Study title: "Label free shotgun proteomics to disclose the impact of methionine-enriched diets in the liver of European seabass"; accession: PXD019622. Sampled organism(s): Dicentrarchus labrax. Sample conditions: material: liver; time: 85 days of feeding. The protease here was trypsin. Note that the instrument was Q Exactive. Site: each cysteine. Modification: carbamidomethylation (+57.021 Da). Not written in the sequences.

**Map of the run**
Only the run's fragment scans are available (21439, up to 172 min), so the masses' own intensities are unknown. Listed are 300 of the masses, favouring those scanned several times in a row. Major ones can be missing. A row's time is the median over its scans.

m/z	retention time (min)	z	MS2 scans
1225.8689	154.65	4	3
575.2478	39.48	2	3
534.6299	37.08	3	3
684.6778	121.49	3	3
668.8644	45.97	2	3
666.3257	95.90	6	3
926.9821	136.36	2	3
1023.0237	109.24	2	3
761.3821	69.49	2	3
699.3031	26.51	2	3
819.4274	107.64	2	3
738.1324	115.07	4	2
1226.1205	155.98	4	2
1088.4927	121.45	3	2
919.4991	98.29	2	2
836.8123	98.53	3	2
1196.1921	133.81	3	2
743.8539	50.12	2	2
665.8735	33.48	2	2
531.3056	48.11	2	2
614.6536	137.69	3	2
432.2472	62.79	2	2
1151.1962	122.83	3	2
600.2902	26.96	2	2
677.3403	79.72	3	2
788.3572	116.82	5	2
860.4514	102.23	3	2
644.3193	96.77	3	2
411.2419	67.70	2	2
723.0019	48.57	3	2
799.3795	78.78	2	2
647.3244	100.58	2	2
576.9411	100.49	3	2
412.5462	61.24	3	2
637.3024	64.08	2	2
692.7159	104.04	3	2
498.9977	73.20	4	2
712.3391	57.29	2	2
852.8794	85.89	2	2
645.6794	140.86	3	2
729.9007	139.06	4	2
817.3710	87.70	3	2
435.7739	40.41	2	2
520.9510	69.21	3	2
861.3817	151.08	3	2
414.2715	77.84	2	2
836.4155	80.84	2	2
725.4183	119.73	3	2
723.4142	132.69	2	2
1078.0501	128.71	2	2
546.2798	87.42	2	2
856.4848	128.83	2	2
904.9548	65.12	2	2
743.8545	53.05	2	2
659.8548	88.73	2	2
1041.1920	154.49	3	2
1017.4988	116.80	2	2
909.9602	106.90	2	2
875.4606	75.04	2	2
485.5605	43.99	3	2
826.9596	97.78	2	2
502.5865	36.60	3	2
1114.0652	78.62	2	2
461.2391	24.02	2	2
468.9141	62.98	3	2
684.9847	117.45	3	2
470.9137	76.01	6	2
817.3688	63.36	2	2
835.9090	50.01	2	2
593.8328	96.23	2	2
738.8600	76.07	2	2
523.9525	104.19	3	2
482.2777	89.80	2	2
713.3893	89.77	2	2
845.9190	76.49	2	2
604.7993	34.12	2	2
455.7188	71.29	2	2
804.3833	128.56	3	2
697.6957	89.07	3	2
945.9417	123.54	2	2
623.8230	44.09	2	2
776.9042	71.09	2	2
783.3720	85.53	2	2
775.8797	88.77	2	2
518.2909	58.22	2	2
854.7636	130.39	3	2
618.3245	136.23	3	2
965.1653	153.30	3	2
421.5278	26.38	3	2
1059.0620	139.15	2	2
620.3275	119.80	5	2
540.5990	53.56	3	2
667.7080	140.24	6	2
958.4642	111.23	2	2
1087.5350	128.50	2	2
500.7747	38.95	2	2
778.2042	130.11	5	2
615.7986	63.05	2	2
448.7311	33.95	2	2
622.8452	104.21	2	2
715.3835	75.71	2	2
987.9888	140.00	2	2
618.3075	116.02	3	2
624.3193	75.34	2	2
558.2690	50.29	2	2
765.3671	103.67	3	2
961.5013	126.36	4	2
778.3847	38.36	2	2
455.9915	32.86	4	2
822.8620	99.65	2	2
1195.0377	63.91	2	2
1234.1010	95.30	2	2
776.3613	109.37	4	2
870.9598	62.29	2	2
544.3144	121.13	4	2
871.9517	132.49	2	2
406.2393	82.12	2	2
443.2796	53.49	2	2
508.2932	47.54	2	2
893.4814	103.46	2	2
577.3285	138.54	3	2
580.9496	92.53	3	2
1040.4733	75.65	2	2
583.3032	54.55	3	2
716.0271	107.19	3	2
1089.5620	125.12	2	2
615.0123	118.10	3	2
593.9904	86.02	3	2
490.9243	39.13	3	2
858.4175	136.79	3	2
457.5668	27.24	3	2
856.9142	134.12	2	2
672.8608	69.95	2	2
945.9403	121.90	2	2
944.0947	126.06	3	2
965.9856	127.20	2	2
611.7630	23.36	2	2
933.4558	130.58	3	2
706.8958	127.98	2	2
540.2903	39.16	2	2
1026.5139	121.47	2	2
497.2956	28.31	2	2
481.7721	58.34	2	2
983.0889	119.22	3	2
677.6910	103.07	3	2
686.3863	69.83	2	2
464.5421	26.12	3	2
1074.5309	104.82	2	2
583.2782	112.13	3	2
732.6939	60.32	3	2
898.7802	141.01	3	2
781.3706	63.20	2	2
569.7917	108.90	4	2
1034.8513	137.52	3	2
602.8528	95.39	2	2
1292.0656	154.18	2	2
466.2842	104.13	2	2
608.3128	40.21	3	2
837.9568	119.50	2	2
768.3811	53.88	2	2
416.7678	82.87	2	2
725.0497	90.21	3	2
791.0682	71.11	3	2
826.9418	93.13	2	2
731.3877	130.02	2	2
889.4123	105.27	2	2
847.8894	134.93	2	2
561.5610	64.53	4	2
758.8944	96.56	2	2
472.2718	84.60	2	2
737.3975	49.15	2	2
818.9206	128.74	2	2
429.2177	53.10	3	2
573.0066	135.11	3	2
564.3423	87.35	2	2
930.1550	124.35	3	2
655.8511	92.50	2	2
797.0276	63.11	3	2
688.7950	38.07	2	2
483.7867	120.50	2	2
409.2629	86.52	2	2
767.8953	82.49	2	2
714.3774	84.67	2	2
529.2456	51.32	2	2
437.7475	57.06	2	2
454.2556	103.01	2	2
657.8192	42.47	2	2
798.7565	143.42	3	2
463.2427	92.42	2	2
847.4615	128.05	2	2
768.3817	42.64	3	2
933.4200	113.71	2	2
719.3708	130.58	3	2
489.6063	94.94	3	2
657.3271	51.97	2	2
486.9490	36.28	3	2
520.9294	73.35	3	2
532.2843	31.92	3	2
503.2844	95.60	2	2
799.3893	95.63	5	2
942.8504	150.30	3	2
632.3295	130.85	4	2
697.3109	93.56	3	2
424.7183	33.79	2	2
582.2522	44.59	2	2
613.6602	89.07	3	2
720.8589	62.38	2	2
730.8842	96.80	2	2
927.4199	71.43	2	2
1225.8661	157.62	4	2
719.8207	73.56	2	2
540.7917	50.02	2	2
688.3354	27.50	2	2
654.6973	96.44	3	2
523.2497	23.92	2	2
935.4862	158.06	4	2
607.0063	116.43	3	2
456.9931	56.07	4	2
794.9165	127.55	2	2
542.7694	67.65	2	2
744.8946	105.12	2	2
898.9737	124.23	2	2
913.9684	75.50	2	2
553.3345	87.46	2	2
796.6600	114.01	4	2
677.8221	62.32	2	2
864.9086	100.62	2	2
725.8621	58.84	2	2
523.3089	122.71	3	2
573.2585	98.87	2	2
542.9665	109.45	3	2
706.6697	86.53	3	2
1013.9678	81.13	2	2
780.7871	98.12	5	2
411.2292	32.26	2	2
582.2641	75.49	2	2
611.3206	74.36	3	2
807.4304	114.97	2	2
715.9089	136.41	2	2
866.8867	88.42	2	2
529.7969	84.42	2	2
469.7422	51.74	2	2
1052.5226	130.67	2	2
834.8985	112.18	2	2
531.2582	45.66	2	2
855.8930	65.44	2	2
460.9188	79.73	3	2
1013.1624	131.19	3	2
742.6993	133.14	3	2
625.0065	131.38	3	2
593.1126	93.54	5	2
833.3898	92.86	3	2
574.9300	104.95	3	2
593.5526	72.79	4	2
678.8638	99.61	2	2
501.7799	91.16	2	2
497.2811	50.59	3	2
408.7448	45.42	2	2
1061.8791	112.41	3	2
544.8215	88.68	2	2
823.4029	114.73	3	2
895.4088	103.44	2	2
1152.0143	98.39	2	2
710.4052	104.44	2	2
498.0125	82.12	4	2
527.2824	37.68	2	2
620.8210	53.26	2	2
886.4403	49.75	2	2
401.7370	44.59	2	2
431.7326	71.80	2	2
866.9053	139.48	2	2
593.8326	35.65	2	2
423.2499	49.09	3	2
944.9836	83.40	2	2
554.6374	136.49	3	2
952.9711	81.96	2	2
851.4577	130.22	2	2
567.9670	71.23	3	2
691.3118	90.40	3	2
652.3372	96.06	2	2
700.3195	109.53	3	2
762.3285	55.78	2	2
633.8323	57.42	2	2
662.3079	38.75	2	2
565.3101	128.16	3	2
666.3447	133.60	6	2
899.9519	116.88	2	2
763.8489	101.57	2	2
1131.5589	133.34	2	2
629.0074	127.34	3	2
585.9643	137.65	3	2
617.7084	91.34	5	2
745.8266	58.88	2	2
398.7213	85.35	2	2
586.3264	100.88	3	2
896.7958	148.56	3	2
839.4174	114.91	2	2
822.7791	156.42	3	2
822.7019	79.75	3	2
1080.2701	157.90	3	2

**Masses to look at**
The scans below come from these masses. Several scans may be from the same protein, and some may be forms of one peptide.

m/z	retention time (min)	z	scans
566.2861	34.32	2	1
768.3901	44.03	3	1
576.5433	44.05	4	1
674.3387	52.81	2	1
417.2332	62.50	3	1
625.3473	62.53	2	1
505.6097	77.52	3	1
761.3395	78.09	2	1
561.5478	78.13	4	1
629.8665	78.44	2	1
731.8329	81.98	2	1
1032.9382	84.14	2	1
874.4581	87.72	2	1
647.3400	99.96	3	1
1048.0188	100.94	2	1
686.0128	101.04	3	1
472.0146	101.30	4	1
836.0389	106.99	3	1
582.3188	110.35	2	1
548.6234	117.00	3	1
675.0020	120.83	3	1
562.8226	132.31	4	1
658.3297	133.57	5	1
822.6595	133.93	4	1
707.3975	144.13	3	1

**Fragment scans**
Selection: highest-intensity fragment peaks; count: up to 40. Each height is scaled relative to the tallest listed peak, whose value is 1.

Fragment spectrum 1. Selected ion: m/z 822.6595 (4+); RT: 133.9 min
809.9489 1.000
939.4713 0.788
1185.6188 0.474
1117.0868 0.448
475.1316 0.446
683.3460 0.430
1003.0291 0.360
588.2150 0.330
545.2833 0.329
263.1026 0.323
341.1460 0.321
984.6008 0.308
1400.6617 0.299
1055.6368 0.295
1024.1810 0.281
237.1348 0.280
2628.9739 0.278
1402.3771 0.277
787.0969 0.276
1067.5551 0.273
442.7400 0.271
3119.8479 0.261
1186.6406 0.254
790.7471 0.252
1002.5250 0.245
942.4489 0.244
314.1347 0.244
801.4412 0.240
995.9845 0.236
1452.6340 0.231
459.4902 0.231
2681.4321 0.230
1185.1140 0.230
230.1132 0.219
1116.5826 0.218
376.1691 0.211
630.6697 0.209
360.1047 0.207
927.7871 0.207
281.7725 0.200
Best candidate: AFDDEDIIHVEGNVDPVRDIEIIHEELR
ID confidence: tentative
Lower-ranked matches: none
Protein: Obg like ATPase 1 (A0A8C4EGE8), if the peptide is right
Peak annotations: y13²⁺ = 809.9489 | y20²⁺ 13C = 1185.6188 | y19²⁺ 13C = 1117.0868 | y5 = 683.3460 | y17²⁺ 13C = 1003.0291 | y17²⁺ = 1002.5250 | y13-NH3²⁺ = 801.4412 | y20²⁺ = 1185.1140 | y19²⁺ = 1116.5826

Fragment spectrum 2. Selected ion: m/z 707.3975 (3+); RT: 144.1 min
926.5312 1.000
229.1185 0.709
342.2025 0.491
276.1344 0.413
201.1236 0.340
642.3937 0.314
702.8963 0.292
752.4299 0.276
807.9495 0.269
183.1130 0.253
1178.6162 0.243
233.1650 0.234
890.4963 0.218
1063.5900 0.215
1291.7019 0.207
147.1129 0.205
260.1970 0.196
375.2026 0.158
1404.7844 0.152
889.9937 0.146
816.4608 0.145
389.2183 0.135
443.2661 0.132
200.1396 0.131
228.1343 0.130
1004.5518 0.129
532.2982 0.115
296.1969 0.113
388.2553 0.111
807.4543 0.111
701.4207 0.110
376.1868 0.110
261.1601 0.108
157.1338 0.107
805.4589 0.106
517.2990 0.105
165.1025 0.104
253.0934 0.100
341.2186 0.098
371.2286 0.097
Best candidate: LDLFQVLLDHPQALEQLK
ID confidence: confident
Lower-ranked matches: none
Protein: D-serine dehydratase-like domain-containing protein (A0A8C4NYK0)
Peak annotations: y8 = 926.5312 | b2 = 229.1185 | b3 = 342.2025 | internal FQ = 276.1344 | a2 = 201.1236 | y12²⁺ = 702.8963 | y13²⁺ = 752.4299 | y14-NH3²⁺ = 807.9495 | y10 = 1178.6162 | internal LF-CO = 233.1650 | y15²⁺ 13C = 890.4963 | y9 = 1063.5900 | b11 = 1291.7019 | y1 = 147.1129 | y2 = 260.1970 | internal FQV = 375.2026 | y12 = 1404.7844 | y15²⁺ = 889.9937 | y14²⁺ = 816.4608 | internal LFQ = 389.2183 | internal QV-CO = 200.1396 | internal QV = 228.1343 | y9²⁺ = 532.2982 | y3 = 388.2553 | y14-H2O²⁺ = 807.4543 | y6 = 701.4207 | internal DLF = 376.1868 | internal LF = 261.1601 | y4 = 517.2990 | internal DH = 253.0934 | internal QVL = 341.2186 | y3-NH3 = 371.2286

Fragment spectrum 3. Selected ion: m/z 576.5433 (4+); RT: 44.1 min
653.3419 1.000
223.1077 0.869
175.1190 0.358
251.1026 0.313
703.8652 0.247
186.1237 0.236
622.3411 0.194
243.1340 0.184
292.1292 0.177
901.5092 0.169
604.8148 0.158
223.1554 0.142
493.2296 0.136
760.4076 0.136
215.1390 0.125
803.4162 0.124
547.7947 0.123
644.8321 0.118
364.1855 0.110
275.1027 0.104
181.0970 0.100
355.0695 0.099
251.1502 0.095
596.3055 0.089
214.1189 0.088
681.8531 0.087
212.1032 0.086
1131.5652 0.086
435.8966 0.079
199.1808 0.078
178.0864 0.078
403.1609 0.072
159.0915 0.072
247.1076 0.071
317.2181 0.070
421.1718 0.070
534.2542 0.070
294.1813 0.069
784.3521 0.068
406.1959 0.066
Best candidate: SYIEYQITPNTTNRPVNHR
ID confidence: confident
Lower-ranked matches: none
Protein: Sorting nexin (snx9b, A0A8C4GTW9)
Peak annotations: y11²⁺ = 653.3419 | a2 = 223.1077 | y1 = 175.1190 | b2 = 251.1026 | y12²⁺ = 703.8652 | internal VN-CO = 186.1237 | y5 = 622.3411 | internal IE = 243.1340 | internal YQ = 292.1292 | y10²⁺ = 604.8148 | b4 = 493.2296 | y13²⁺ = 760.4076 | internal IT = 215.1390 | y9²⁺ = 547.7947 | y11-NH3²⁺ = 644.8321 | b3 = 364.1855 | y10-NH3²⁺ = 596.3055 | internal VN = 214.1189 | internal PN = 212.1032 | y11³⁺ = 435.8966 | internal EYQ-H2O = 403.1609 | internal EYQ = 421.1718 | internal IEYQ = 534.2542 | b6 = 784.3521 | internal YIE = 406.1959

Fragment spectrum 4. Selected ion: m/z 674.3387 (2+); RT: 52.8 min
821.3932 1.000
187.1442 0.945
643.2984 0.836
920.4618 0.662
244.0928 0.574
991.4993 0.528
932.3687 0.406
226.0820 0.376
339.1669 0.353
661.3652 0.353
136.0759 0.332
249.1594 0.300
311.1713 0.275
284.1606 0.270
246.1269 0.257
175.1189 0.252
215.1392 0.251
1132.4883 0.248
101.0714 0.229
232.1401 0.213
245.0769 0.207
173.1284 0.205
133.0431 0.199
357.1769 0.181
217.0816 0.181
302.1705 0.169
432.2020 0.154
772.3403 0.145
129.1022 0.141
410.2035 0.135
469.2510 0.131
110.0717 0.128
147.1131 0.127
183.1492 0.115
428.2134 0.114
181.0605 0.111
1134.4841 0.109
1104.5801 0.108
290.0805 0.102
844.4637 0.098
Best candidate: ENLAVCSNLTAR
ID confidence: confident
Lower-ranked matches: none
Protein: Zinc finger CCCH-type containing 7Bb (zc3h7bb, A0A8C4HKU2)
Peak annotations: y7 = 821.3932 | internal LT-CO = 187.1442 | y8 = 920.4618 | b2 = 244.0928 | y9 = 991.4993 | b2-H2O = 226.0820 | b3-H2O = 339.1669 | y6 = 661.3652 | y1 = 175.1189 | internal LT = 215.1392 | immonium C(cam) = 133.0431 | b3 = 357.1769 | b4-H2O = 410.2035 | b4 = 428.2134 | y10 = 1104.5801

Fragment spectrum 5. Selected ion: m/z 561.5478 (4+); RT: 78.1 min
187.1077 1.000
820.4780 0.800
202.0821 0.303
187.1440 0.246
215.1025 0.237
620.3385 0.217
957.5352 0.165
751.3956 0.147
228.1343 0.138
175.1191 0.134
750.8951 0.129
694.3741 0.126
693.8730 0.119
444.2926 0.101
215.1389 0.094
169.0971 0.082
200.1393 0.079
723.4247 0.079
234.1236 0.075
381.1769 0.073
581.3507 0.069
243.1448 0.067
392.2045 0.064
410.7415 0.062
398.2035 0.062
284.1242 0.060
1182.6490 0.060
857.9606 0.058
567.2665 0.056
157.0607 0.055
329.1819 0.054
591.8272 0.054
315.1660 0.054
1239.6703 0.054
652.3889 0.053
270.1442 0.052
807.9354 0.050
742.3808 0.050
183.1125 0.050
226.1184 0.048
Best candidate: DVSNLTINFGPQHPAAHGVLR
ID confidence: confident
Lower-ranked matches: none
Protein: NADH dehydrogenase [ubiquinone] iron-sulfur protein 2, mitochondrial (ndufs2, A0A8C4IM07)
Peak annotations: a2 = 187.1077 | y8 = 820.4780 | internal SN = 202.0821 | internal LT-CO = 187.1440 | b2 = 215.1025 | y12²⁺ = 620.3385 | y9 = 957.5352 | y14²⁺ 13C = 751.3956 | internal NL = 228.1343 | y1 = 175.1191 | y14²⁺ = 750.8951 | y13²⁺ 13C = 694.3741 | y13²⁺ = 693.8730 | y4 = 444.2926 | internal LT = 215.1389 | internal PA = 169.0971 | internal NL-CO = 200.1393 | y7 = 723.4247 | y5 = 581.3507 | y8²⁺ = 410.7415 | b3-H2O = 284.1242 | y11 = 1182.6490 | y16²⁺ = 857.9606 | internal NLT = 329.1819 | y11²⁺ = 591.8272 | internal SNL = 315.1660 | y12 = 1239.6703 | y6 = 652.3889 | y14-NH3²⁺ = 742.3808 | internal PQ = 226.1184

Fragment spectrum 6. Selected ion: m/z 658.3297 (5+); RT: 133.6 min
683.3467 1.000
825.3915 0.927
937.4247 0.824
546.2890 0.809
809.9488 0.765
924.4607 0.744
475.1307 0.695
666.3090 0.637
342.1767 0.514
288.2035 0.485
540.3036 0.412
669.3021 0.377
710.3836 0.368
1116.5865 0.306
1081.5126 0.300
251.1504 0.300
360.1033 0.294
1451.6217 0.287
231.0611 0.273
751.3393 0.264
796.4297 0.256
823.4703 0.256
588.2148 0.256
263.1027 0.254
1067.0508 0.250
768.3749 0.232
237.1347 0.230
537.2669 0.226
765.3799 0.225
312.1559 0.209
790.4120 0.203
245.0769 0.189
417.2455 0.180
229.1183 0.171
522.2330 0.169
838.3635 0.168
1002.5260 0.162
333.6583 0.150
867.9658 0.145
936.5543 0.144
Best candidate: AFDDEDIIHVEGNVDPVRDIEIIHEELR
ID confidence: fairly confident
Lower-ranked matches: none
Protein: Obg like ATPase 1 (A0A8C4EGE8)
Peak annotations: y5 = 683.3467 | y4 = 546.2890 | y13²⁺ = 809.9488 | internal DDED = 475.1307 | y5²⁺ = 342.1767 | y2 = 288.2035 | y13³⁺ = 540.3036 | internal PVRDIE = 710.3836 | y19²⁺ = 1116.5865 | internal IH = 251.1504 | internal DDE = 360.1033 | internal DD = 231.0611 | y6 = 796.4297 | internal FD = 263.1027 | y18²⁺ = 1067.0508 | internal HV = 237.1347 | internal VDP = 312.1559 | y20³⁺ = 790.4120 | internal DE = 245.0769 | y3 = 417.2455 | internal DI = 229.1183 | y17²⁺ = 1002.5260

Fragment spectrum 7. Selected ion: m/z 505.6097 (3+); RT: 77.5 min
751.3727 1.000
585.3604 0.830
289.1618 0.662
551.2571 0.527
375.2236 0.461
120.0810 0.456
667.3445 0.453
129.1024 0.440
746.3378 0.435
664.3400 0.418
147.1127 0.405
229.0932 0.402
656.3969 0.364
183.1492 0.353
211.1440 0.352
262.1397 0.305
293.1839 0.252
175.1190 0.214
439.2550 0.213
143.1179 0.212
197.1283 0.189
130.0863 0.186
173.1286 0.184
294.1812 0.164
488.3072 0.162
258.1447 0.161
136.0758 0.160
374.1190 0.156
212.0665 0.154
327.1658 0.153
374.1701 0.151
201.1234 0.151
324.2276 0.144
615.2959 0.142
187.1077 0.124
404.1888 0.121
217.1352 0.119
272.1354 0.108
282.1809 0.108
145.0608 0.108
Best candidate: LKDEEMIAPILDK
ID confidence: confident
Lower-ranked matches: none
Protein: Obg like ATPase 1 (A0A8C4EGE8)
Peak annotations: y5 = 585.3604 | y3 = 375.2236 | y1-H2O = 129.1024 | b6 = 746.3378 | y1 = 147.1127 | y6 = 656.3969 | y2 = 262.1397 | y5²⁺ = 293.1839 | internal PILD = 439.2550 | y1-NH3 = 130.0863 | y4 = 488.3072 | internal DEE = 374.1190 | internal PIL = 324.2276 | b5 = 615.2959 | internal IAP = 282.1809

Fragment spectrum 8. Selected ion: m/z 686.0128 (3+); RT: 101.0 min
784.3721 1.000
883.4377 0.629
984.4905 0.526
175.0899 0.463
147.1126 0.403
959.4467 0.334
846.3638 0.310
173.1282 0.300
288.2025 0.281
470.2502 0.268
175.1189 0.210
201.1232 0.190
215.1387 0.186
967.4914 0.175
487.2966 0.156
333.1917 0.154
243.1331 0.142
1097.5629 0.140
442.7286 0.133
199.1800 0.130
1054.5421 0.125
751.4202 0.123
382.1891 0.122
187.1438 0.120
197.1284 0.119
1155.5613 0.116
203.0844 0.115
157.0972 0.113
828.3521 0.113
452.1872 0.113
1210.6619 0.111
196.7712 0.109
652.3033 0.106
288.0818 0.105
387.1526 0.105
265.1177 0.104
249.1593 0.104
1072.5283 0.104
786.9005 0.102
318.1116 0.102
Best candidate: AMDDGVKEILTVGQEHWK
ID confidence: confident
Lower-ranked matches: none
Protein: Sorting nexin (snx9b, A0A8C4GTW9)
Peak annotations: y6 = 784.3721 | y7 = 883.4377 | y8 = 984.4905 | a2 = 175.0899 | y1 = 147.1126 | b9 = 959.4467 | b8 = 846.3638 | internal TV-CO = 173.1282 | y3 = 470.2502 | internal TV = 201.1232 | internal LT = 215.1387 | y2 = 333.1917 | internal EI = 243.1331 | y9 = 1097.5629 | internal LT-CO = 187.1438 | internal LT-H2O = 197.1284 | b11-H2O = 1155.5613 | b2 = 203.0844 | internal GV = 157.0972 | b8-H2O = 828.3521 | internal GQEH = 452.1872 | y10 = 1210.6619 | internal DDG = 288.0818 | internal DDGV = 387.1526 | b10 = 1072.5283 | b3 = 318.1116

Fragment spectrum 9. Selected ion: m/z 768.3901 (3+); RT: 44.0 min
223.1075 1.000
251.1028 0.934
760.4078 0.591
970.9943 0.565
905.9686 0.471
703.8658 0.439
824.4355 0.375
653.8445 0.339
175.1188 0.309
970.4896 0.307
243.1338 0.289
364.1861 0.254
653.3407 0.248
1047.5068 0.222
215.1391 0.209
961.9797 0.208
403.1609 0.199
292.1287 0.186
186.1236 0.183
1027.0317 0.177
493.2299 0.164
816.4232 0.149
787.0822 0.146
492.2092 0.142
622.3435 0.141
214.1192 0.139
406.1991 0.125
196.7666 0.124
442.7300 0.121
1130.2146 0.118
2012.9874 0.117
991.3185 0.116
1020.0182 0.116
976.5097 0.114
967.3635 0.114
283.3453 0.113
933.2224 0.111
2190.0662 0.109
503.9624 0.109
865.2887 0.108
The same neutral mass as scan 3, in a different charge state and at about the same time. Recurring here: that scan's b2, b3, b4, y1, y5, y11²⁺, y12²⁺ and y13²⁺.
Best candidate: SYIEYQITPNTTNRPVNHR
ID confidence: confident
Lower-ranked matches: none
Protein: Sorting nexin (snx9b, A0A8C4GTW9)
Peak annotations: a2 = 223.1075 | b2 = 251.1028 | y13²⁺ = 760.4078 | y16²⁺ 13C = 970.9943 | y15²⁺ = 905.9686 | y12²⁺ = 703.8658 | y14²⁺ = 824.4355 | y11²⁺ 13C = 653.8445 | y1 = 175.1188 | y16²⁺ = 970.4896 | internal IE = 243.1338 | b3 = 364.1861 | y11²⁺ = 653.3407 | internal IT = 215.1391 | y16-NH3²⁺ = 961.9797 | internal YQ = 292.1287 | internal VN-CO = 186.1236 | y17²⁺ = 1027.0317 | b4 = 493.2299 | y5 = 622.3435 | internal VN = 214.1192 | internal YIE = 406.1991 | y8-NH3 = 976.5097

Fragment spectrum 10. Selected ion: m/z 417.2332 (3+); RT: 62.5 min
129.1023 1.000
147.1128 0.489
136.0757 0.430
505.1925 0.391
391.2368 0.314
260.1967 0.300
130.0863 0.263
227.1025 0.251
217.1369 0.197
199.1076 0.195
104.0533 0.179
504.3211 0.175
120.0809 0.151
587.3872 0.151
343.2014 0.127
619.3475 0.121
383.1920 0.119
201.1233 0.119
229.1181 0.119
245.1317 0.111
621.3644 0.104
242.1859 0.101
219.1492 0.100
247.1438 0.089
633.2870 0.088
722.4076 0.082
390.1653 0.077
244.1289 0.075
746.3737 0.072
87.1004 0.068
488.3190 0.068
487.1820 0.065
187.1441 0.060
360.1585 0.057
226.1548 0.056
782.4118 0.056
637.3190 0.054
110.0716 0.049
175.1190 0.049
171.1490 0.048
Best candidate: LKPEYDIMLK
ID confidence: confident
Lower-ranked matches: none
Protein: Obg like ATPase 1 (A0A8C4EGE8)
Peak annotations: y1-H2O = 129.1023 | y1 = 147.1128 | immonium Y = 136.0757 | internal PEYD = 505.1925 | y3 = 391.2368 | y2 = 260.1967 | y1-NH3 = 130.0863 | immonium M = 104.0533 | y4 = 504.3211 | y5 = 619.3475 | y6-NH3²⁺ = 383.1920 | b2 = 242.1859 | internal PEY = 390.1653 | b6 = 746.3737 | internal DIM = 360.1585 | y6 = 782.4118

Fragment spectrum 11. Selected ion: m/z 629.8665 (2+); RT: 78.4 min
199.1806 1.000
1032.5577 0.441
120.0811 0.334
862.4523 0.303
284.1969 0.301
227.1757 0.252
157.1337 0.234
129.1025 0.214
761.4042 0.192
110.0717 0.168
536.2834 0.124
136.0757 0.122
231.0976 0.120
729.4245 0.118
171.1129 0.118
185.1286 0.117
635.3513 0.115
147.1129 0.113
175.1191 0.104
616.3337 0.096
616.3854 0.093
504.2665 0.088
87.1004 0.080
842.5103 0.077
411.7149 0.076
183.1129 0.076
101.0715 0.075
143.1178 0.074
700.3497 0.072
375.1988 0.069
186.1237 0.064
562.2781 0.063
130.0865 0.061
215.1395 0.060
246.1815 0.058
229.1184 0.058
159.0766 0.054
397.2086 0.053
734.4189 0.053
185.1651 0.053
Best candidate: LIGLTGTVEEVK
ID confidence: confident
Lower-ranked matches: none
Protein: Synthesis of cytochrome C oxidase 2 (LOC127374605, A0A8P4KIA2)
Peak annotations: a2 = 199.1806 | y10 = 1032.5577 | y8 = 862.4523 | b3 = 284.1969 | b2 = 227.1757 | y1-H2O = 129.1025 | y7 = 761.4042 | internal IG = 171.1129 | y1 = 147.1129 | y4 = 504.2665 | internal IG-CO = 143.1178 | y1-NH3 = 130.0865 | internal LT = 215.1395 | y2 = 246.1815 | internal VE = 229.1184 | internal TG = 159.0766

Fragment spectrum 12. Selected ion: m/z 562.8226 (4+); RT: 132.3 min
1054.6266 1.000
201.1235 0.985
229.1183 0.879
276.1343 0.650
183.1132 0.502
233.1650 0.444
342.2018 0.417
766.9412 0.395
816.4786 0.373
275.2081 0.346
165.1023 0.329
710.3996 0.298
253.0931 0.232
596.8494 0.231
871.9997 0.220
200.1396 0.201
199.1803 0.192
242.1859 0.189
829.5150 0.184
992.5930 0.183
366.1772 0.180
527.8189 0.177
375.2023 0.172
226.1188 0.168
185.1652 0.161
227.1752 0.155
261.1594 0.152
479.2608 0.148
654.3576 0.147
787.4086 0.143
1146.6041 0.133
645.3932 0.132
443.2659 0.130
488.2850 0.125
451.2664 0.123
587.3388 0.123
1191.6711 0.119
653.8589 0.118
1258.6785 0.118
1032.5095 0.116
Relative to scan 2, the neutral mass is about 128.09 Da heavier. The peaks in common include that scan's b2 and b3. Moved by the same mass, divided by the ion's charge: that scan's y1 to 275.2081 (y2 here), y4 to 645.3932 (y5 here), y6 to 829.5150 (y7 here), y8 to 1054.6266 (y9 here), y12²⁺ to 766.9412 (y13²⁺ here).
Best candidate: LDLFQVLLDHPQALEQLKK
ID confidence: confident
Lower-ranked matches: none
Protein: D-serine dehydratase-like domain-containing protein (A0A8C4NYK0)
Peak annotations: y9 = 1054.6266 | a2 = 201.1235 | b2 = 229.1183 | internal FQ = 276.1343 | internal LF-CO = 233.1650 | b3 = 342.2018 | y13²⁺ = 766.9412 | y14²⁺ = 816.4786 | y2 = 275.2081 | y12²⁺ = 710.3996 | internal DH = 253.0931 | y15-NH3²⁺ = 871.9997 | internal LL-CO = 199.1803 | internal LK = 242.1859 | y7 = 829.5150 | internal LDH = 366.1772 | y9²⁺ = 527.8189 | internal FQV = 375.2023 | internal PQ = 226.1188 | internal LL = 227.1752 | internal LF = 261.1594 | internal LLDH = 479.2608 | y11²⁺ 13C = 654.3576 | y5 = 645.3932 | internal LFQV = 488.2850 | y15³⁺ = 587.3388 | y11²⁺ = 653.8589

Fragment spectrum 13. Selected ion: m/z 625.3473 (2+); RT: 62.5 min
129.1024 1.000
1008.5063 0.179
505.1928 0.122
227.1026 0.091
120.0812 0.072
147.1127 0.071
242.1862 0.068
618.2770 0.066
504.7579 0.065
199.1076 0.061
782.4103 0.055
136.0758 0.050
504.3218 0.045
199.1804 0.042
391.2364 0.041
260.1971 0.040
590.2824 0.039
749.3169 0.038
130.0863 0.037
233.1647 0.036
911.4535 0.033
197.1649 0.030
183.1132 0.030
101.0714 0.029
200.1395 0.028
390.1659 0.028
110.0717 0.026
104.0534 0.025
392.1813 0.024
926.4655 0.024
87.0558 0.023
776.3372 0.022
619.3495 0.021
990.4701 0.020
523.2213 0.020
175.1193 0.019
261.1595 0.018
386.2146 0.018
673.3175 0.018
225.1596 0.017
Same neutral mass as scan 10, at another charge and at about the same time. Shared peaks include that scan's b2, y1, y2, y3, y4, y5 and y6.
Best candidate: LKPEYDIMLK
ID confidence: confident
Lower-ranked matches: none
Protein: Obg like ATPase 1 (A0A8C4EGE8)
Peak annotations: y1-H2O = 129.1024 | y8 = 1008.5063 | internal PEYD = 505.1928 | y1 = 147.1127 | b2 = 242.1862 | internal PEYDI = 618.2770 | y8²⁺ = 504.7579 | y6 = 782.4103 | immonium Y = 136.0758 | y4 = 504.3218 | y3 = 391.2364 | y2 = 260.1971 | internal PEYDIM = 749.3169 | y1-NH3 = 130.0863 | y7 = 911.4535 | internal PEY = 390.1659 | immonium M = 104.0534 | internal YDI = 392.1813 | y5 = 619.3495 | internal YDIM = 523.2213 | b2-NH3 = 225.1596

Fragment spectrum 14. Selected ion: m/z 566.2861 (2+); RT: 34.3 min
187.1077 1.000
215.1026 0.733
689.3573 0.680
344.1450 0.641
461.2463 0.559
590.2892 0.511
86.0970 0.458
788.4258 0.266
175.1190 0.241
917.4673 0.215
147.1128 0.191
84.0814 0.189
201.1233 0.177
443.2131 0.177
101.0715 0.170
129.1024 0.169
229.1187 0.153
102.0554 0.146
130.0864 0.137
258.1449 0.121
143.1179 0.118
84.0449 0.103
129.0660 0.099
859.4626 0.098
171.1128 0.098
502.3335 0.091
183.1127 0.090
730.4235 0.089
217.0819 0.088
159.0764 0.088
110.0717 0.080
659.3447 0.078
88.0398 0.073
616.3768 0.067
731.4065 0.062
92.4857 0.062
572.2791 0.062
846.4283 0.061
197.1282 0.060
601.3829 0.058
Best candidate: DVEVVEGSAAR
ID confidence: confident
Lower-ranked matches: none
Protein: Myosin light chain kinase, smooth muscle (A0A8P4G931)
Peak annotations: a2 = 187.1077 | b2 = 215.1026 | y7 = 689.3573 | b3 = 344.1450 | y5 = 461.2463 | y6 = 590.2892 | y8 = 788.4258 | y1 = 175.1190 | y9 = 917.4673 | internal VE-CO = 201.1233 | b4 = 443.2131 | internal VE = 229.1187 | immonium E = 102.0554 | immonium E-H2O = 84.0449 | internal SA = 159.0764 | a1 = 88.0398 | y6-H2O = 572.2791

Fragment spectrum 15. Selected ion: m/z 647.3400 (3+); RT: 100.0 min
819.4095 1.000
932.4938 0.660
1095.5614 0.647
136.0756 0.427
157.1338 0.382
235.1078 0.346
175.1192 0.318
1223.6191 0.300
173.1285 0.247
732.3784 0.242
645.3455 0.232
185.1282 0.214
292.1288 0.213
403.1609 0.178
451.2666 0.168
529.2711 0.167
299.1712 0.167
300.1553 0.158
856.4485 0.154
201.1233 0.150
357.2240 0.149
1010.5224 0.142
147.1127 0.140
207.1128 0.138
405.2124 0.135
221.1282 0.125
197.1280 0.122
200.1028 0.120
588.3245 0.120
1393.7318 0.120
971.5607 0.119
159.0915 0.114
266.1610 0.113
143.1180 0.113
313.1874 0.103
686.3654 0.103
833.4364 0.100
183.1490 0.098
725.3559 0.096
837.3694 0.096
Best candidate: IAQSFGLQYLSSGHYLR
ID confidence: confident
Lower-ranked matches: none
Protein: GTP:AMP phosphotransferase AK3, mitochondrial (AK3, A0A8C4IMU6)
Peak annotations: y7 = 819.4095 | y8 = 932.4938 | y9 = 1095.5614 | immonium Y = 136.0756 | a2 = 157.1338 | internal SF = 235.1078 | y1 = 175.1192 | y10 = 1223.6191 | internal LS-CO = 173.1285 | y6 = 732.3784 | y5 = 645.3455 | b2 = 185.1282 | internal QY = 292.1288 | y3 = 451.2666 | b5-H2O = 529.2711 | internal GLQ = 299.1712 | internal LS = 201.1233 | internal SF-CO = 207.1128 | internal LQY = 405.2124 | internal AQ = 200.1028 | y4 = 588.3245 | y12 = 1393.7318 | b3 = 313.1874

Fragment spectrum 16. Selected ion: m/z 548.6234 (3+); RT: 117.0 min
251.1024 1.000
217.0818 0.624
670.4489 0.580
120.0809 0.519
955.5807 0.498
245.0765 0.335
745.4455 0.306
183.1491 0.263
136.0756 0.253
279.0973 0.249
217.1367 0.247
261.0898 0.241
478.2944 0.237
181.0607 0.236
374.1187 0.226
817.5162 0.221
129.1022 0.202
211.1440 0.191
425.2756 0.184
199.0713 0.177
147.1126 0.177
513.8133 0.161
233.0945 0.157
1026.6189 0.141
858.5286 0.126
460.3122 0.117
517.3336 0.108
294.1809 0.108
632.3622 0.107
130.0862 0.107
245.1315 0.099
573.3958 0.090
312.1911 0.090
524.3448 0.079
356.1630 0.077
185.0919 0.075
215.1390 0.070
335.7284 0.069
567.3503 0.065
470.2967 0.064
Best candidate: DEEMIAPILDKLEK
ID confidence: confident
Lower-ranked matches: none
Protein: Obg like ATPase 1 (A0A8C4EGE8)
Peak annotations: a2 = 217.0818 | y8 = 955.5807 | b2 = 245.0765 | y6 = 745.4455 | y8²⁺ = 478.2944 | b3 = 374.1187 | y1-H2O = 129.1022 | y1 = 147.1126 | y9²⁺ = 513.8133 | y9 = 1026.6189 | y7 = 858.5286 | y4 = 517.3336 | y5 = 632.3622 | y1-NH3 = 130.0862 | internal PILDK = 567.3503 | internal ILDK = 470.2967
Another precursor seems to contribute: DYFPITLVK, 2+, precursor 548.31. Ions: b2 = 279.0973 | y4 = 460.3122 | y5 = 573.3958 | y6 = 670.4489 | y7 = 817.5162

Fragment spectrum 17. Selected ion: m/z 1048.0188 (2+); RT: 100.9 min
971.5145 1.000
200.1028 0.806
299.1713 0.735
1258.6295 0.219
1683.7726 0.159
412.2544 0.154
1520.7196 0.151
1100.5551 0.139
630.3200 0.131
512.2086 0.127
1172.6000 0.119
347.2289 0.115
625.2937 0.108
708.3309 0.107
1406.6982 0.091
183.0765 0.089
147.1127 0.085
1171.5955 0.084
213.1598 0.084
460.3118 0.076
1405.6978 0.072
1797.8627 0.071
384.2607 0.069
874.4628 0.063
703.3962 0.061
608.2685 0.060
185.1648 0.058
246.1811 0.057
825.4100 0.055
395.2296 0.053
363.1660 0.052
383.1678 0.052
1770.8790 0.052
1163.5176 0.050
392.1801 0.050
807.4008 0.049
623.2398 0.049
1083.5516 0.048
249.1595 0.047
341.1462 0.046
Best candidate: AQVLYDFSAEPGNNELTVK
ID confidence: confident
Lower-ranked matches: none
Protein: Sorting nexin (snx9b, A0A8C4GTW9)
Peak annotations: y9 = 971.5145 | b2 = 200.1028 | b3 = 299.1713 | y12 = 1258.6295 | y15 = 1683.7726 | b4 = 412.2544 | y14 = 1520.7196 | y10 = 1100.5551 | internal PGNNE = 512.2086 | y11 13C = 1172.6000 | y3 = 347.2289 | internal PGNNEL = 625.2937 | y13 13C = 1406.6982 | b2-NH3 = 183.0765 | y1 = 147.1127 | y11 = 1171.5955 | internal VL = 213.1598 | y4 = 460.3118 | y13 = 1405.6978 | a4 = 384.2607 | y8 = 874.4628 | y6 = 703.3962 | internal VL-CO = 185.1648 | y2 = 246.1811 | b4-NH3 = 395.2296 | internal PGNN = 383.1678 | internal LYD = 392.1801

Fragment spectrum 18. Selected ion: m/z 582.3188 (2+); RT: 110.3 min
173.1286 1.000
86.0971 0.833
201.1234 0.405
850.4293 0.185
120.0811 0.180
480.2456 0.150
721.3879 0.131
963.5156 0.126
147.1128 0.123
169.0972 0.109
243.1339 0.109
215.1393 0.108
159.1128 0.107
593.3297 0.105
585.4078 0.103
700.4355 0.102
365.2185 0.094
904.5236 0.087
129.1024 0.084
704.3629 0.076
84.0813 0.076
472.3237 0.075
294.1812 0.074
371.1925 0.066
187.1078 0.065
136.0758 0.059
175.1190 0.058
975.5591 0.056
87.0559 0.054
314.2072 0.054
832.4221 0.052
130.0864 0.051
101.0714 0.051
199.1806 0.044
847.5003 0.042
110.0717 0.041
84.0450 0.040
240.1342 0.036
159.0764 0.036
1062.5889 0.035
Best candidate: SLLEQIDAFK
ID confidence: confident
Lower-ranked matches: none
Protein: HBS1-like protein (A0A8C4E673)
Peak annotations: a2 = 173.1286 | immonium L/I = 86.0971 | b2 = 201.1234 | y7 = 850.4293 | immonium F = 120.0811 | y4 = 480.2456 | y6 = 721.3879 | y8 = 963.5156 | y1 = 147.1128 | internal LE = 243.1339 | internal LE-CO = 215.1393 | y5 = 593.3297 | y3 = 365.2185 | y1-H2O = 129.1024 | y6-NH3 = 704.3629 | immonium K-NH3 = 84.0813 | y2 = 294.1812 | internal LEQ = 371.1925 | b3 = 314.2072 | y7-H2O = 832.4221 | y1-NH3 = 130.0864 | immonium Q = 101.0714 | immonium E-H2O = 84.0450

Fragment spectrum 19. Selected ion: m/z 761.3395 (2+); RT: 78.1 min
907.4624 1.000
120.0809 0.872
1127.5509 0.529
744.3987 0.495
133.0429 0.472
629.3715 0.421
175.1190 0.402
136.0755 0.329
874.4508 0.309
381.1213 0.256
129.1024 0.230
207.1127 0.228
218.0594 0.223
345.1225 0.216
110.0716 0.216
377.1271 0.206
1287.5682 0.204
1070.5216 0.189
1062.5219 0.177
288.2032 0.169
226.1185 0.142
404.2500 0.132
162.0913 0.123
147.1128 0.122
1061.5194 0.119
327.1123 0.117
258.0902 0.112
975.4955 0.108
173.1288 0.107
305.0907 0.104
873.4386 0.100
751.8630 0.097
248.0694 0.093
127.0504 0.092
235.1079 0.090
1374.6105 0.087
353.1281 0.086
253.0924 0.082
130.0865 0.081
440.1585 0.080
Best candidate: FSCGYYDNNILR
ID confidence: fairly confident
Lower-ranked matches: none
Protein: Solute carrier organic anion transporter family member (slco2a1, A0A8C4HX87)
Peak annotations: y7 = 907.4624 | immonium F = 120.0809 | y9 = 1127.5509 | y6 = 744.3987 | immonium C(cam) = 133.0429 | y5 = 629.3715 | y1 = 175.1190 | immonium Y = 136.0755 | internal CGY = 381.1213 | a2 = 207.1127 | internal CG = 218.0594 | b3-H2O = 377.1271 | y10 = 1287.5682 | y8 = 1070.5216 | y2 = 288.2032 | internal SCG = 305.0907 | internal SC = 248.0694 | b2 = 235.1079 | y11 = 1374.6105

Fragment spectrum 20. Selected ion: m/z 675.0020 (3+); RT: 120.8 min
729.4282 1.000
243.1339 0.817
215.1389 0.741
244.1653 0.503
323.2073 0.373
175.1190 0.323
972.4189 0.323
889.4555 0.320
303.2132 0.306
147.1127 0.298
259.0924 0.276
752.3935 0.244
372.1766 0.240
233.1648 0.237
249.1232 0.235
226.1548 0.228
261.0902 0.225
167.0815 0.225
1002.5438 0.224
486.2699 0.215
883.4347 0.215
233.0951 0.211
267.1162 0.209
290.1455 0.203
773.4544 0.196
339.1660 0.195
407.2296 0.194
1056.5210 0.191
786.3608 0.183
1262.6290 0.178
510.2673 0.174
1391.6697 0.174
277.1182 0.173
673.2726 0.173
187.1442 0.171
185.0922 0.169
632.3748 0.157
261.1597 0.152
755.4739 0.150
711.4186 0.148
Best candidate: IEEFLEEMLCPPKYPK
ID confidence: confident
Lower-ranked matches: none
Protein: Chloride intracellular channel protein (clic5b, A0A8P4KMX3)
Peak annotations: y6 = 729.4282 | b2 = 243.1339 | a2 = 215.1389 | y2 = 244.1653 | internal PPK = 323.2073 | y7 = 889.4555 | y1 = 147.1127 | internal EE = 259.0924 | b3 = 372.1766 | internal FL-CO = 233.1648 | internal EF-CO = 249.1232 | y2-H2O = 226.1548 | internal EM = 261.0902 | y8 = 1002.5438 | internal PPKY = 486.2699 | internal EM-CO = 233.0951 | y3 = 407.2296 | y10 = 1262.6290 | y11 = 1391.6697 | internal EF = 277.1182 | y5 = 632.3748 | internal FL = 261.1597

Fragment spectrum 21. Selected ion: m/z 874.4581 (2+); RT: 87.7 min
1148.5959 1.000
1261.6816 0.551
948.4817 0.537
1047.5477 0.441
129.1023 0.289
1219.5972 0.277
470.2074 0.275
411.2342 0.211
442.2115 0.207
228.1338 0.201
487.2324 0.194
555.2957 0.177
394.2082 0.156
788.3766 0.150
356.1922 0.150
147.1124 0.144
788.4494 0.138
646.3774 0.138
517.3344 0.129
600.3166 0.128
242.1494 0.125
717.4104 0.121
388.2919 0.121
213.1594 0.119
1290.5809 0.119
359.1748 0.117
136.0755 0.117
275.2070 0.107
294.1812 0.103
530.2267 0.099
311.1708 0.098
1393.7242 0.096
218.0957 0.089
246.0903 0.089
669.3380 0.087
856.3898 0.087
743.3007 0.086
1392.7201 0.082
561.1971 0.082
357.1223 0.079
Best candidate: none found

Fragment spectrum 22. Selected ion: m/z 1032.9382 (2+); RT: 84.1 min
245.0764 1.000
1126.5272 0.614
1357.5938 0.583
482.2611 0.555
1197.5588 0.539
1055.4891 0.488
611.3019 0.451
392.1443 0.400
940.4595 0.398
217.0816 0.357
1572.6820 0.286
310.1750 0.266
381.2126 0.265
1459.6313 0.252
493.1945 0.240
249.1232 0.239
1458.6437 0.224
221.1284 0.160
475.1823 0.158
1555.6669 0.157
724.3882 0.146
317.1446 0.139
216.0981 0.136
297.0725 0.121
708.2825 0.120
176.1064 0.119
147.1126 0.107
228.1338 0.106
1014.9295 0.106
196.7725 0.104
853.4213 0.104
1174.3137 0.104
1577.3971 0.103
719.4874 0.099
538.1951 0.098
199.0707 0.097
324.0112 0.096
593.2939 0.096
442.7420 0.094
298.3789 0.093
Best candidate: DEFTNTCAADSEIETAYK
ID confidence: confident
Lower-ranked matches: none
Protein: Chloride intracellular channel protein (clic5b, A0A8P4KMX3)
Peak annotations: b2 = 245.0764 | y10 = 1126.5272 | y12 = 1357.5938 | y4 = 482.2611 | y11 = 1197.5588 | y9 = 1055.4891 | y5 = 611.3019 | b3 = 392.1443 | y8 = 940.4595 | a2 = 217.0816 | y14 = 1572.6820 | y2 = 310.1750 | y3 = 381.2126 | b4 = 493.1945 | internal FT = 249.1232 | y13 = 1458.6437 | internal FT-CO = 221.1284 | b4-H2O = 475.1823 | y14-NH3 = 1555.6669 | y6 = 724.3882 | internal TNT = 317.1446 | internal TN = 216.0981 | b6 = 708.2825 | y1 = 147.1126 | y7 = 853.4213 | y5-H2O = 593.2939

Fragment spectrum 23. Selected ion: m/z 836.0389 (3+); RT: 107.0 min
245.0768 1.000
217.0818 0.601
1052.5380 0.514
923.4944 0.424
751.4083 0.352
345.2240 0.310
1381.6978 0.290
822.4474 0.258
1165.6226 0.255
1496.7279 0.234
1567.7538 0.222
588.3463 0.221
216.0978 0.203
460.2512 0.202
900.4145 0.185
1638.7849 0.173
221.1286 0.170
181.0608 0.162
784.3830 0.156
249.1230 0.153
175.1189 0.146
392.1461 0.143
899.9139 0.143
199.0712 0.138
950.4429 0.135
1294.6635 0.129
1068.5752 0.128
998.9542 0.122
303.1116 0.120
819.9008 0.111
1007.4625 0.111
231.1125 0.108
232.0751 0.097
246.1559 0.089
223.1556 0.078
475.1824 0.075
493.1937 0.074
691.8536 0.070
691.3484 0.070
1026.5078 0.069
Against scan 22, this peptide measures about 441.23 Da heavier. Recurring here: that scan's b2, b3 and b4. Moved by the same mass: that scan's y1 to 588.3463 (y5 here), y2 to 751.4083 (y6 here), y3 to 822.4474 (y7 here), y4 to 923.4944 (y8 here), y5 to 1052.5380 (y9 here).
Best candidate: DEFTNTCAADSEIETAYKDVAR
ID confidence: confident
Lower-ranked matches: none
Protein: Chloride intracellular channel protein (clic5b, A0A8P4KMX3)
Peak annotations: b2 = 245.0768 | a2 = 217.0818 | y9 = 1052.5380 | y8 = 923.4944 | y6 = 751.4083 | y3 = 345.2240 | y12 = 1381.6978 | y7 = 822.4474 | y10 = 1165.6226 | y13 = 1496.7279 | y14 = 1567.7538 | y5 = 588.3463 | internal TN = 216.0978 | y4 = 460.2512 | y16²⁺ 13C = 900.4145 | y15 = 1638.7849 | internal FT-CO = 221.1286 | y14²⁺ = 784.3830 | internal FT = 249.1230 | y1 = 175.1189 | b3 = 392.1461 | y16²⁺ = 899.9139 | y17²⁺ = 950.4429 | y11 = 1294.6635 | y18-NH3²⁺ = 998.9542 | internal CAA = 303.1116 | y15²⁺ = 819.9008 | y18²⁺ = 1007.4625 | internal FT-H2O = 231.1125 | internal CA = 232.0751 | y2 = 246.1559 | b4-H2O = 475.1824 | b4 = 493.1937 | y12²⁺ 13C = 691.8536 | y12²⁺ = 691.3484

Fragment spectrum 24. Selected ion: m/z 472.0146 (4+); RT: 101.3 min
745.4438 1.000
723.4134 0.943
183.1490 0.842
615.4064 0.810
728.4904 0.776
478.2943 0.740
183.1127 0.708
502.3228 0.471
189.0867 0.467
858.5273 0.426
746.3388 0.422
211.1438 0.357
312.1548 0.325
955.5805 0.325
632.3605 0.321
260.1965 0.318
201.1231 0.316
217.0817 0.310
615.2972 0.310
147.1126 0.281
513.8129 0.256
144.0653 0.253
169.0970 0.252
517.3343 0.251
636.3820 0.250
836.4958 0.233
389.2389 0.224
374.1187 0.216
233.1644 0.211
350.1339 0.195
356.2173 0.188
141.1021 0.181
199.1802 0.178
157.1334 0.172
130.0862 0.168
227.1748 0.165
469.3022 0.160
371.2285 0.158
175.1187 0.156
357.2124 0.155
Relative to scan 16, this peptide measures about 241.18 Da heavier. Recurring here: scan 16's y1, y4, y5, y6, y7, y8, y8²⁺ and y9²⁺. Shifted by that mass: that scan's b3 to 615.2972 (b5 here).
Best candidate: LKDEEMIAPILDKLEK
ID confidence: confident
Lower-ranked matches: none
Protein: Obg like ATPase 1 (A0A8C4EGE8)
Peak annotations: y6 = 745.4438 | y8²⁺ = 478.2943 | y7 = 858.5273 | b6 = 746.3388 | y8 = 955.5805 | y5 = 632.3605 | b5 = 615.2972 | y1 = 147.1126 | y9²⁺ = 513.8129 | y4 = 517.3343 | y3 = 389.2389 | internal DEE = 374.1187 | y1-NH3 = 130.0862 | y3-H2O = 371.2285 | b3 = 357.2124

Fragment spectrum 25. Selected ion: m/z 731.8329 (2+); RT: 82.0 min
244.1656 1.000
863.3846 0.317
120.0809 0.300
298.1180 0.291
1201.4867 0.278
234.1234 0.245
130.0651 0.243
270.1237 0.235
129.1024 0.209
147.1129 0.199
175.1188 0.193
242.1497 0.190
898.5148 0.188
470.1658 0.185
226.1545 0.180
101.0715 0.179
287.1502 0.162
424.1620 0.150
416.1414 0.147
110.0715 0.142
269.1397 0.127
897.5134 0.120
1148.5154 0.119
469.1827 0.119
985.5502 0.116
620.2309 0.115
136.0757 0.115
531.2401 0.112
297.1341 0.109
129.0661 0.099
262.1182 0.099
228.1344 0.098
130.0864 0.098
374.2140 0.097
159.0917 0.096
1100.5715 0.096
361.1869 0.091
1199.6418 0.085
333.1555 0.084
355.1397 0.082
Best candidate: QWGDIGFQGDDPK
ID confidence: fairly confident
Lower-ranked matches: none
Protein: ELMO/CED-12 domain containing 2 (A0A8P4KJW7)
Peak annotations: y2 = 244.1656 | y8 = 863.3846 | immonium F = 120.0809 | b2-NH3 = 298.1180 | b11-H2O = 1201.4867 | y1-H2O = 129.1024 | y1 = 147.1129 | b4-NH3 = 470.1658 | y2-H2O = 226.1545 | a1 = 101.0715 | a2 = 287.1502 | internal QGDD = 416.1414 | y11 = 1148.5154 | b4-H2O = 469.1827 | y5 = 531.2401 | b2-H2O = 297.1341 | y1-NH3 = 130.0864 | immonium W = 159.0917 | internal GFQ = 333.1555 | b3-NH3 = 355.1397

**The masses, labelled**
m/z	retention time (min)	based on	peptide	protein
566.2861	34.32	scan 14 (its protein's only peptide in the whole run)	DVEVVEGSAAR	Myosin light chain kinase, smooth muscle (A0A8P4G931) (rests on one peptide)
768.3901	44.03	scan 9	SYIEYQITPNTTNRPVNHR	snx9b
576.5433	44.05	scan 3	SYIEYQITPNTTNRPVNHR	snx9b
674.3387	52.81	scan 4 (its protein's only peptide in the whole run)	ENLAVCSNLTAR	zc3h7bb (rests on one peptide)
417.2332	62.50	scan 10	LKPEYDIMLK	Obg like ATPase 1 (A0A8C4EGE8)
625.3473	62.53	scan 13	LKPEYDIMLK	Obg like ATPase 1 (A0A8C4EGE8)
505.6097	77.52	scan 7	LKDEEMIAPILDK	Obg like ATPase 1 (A0A8C4EGE8)
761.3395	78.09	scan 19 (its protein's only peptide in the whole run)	FSCGYYDNNILR	slco2a1 (rests on one peptide)
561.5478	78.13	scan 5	DVSNLTINFGPQHPAAHGVLR	ndufs2
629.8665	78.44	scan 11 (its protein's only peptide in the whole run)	LIGLTGTVEEVK	Synthesis of cytochrome C oxidase 2 (A0A8P4KIA2) (rests on one peptide)
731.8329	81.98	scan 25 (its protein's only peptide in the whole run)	QWGDIGFQGDDPK	ELMO/CED-12 domain containing 2 (A0A8P4KJW7) (rests on one peptide)
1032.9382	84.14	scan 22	DEFTNTCAADSEIETAYK	clic5b
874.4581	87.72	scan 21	unknown	-
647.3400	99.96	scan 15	IAQSFGLQYLSSGHYLR	AK3
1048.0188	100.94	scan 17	AQVLYDFSAEPGNNELTVK	snx9b
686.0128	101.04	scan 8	AMDDGVKEILTVGQEHWK	snx9b
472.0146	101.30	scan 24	LKDEEMIAPILDKLEK	Obg like ATPase 1 (A0A8C4EGE8)
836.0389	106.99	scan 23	DEFTNTCAADSEIETAYKDVAR	clic5b
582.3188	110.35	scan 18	SLLEQIDAFK	HBS1-like protein (A0A8C4E673)
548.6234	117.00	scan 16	DEEMIAPILDKLEK	Obg like ATPase 1 (A0A8C4EGE8)
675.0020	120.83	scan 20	IEEFLEEMLCPPKYPK	clic5b
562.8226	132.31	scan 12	LDLFQVLLDHPQALEQLKK	D-serine dehydratase-like domain-containing protein (A0A8C4NYK0)
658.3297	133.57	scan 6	AFDDEDIIHVEGNVDPVRDIEIIHEELR	Obg like ATPase 1 (A0A8C4EGE8)
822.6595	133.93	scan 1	AFDDEDIIHVEGNVDPVRDIEIIHEELR (uncertain)	Obg like ATPase 1 (A0A8C4EGE8), if the peptide is right
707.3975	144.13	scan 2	LDLFQVLLDHPQALEQLK	D-serine dehydratase-like domain-containing protein (A0A8C4NYK0)

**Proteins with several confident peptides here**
- Scans 2 and 12: 2 peptides of D-serine dehydratase-like domain-containing protein (A0A8C4NYK0). These scans cover residues 105-123 of its 342 residues.
- Scans 3, 8, 9 and 17: 3 peptides of Sorting nexin (snx9b, A0A8C4GTW9). These scans cover residues 5-23, 302-320 and 442-459 of its 629 residues.
- Scans 6, 7, 10, 13, 16 and 24: 5 peptides of Obg like ATPase 1 (A0A8C4EGE8). These scans cover residues 125-168 and 178-187 of its 369 residues. Scan 1 may belong here too.
- Scans 20, 22 and 23: 3 peptides of Chloride intracellular channel protein (clic5b, A0A8P4KMX3). These scans cover residues 262-277 and 399-420 of its 424 residues.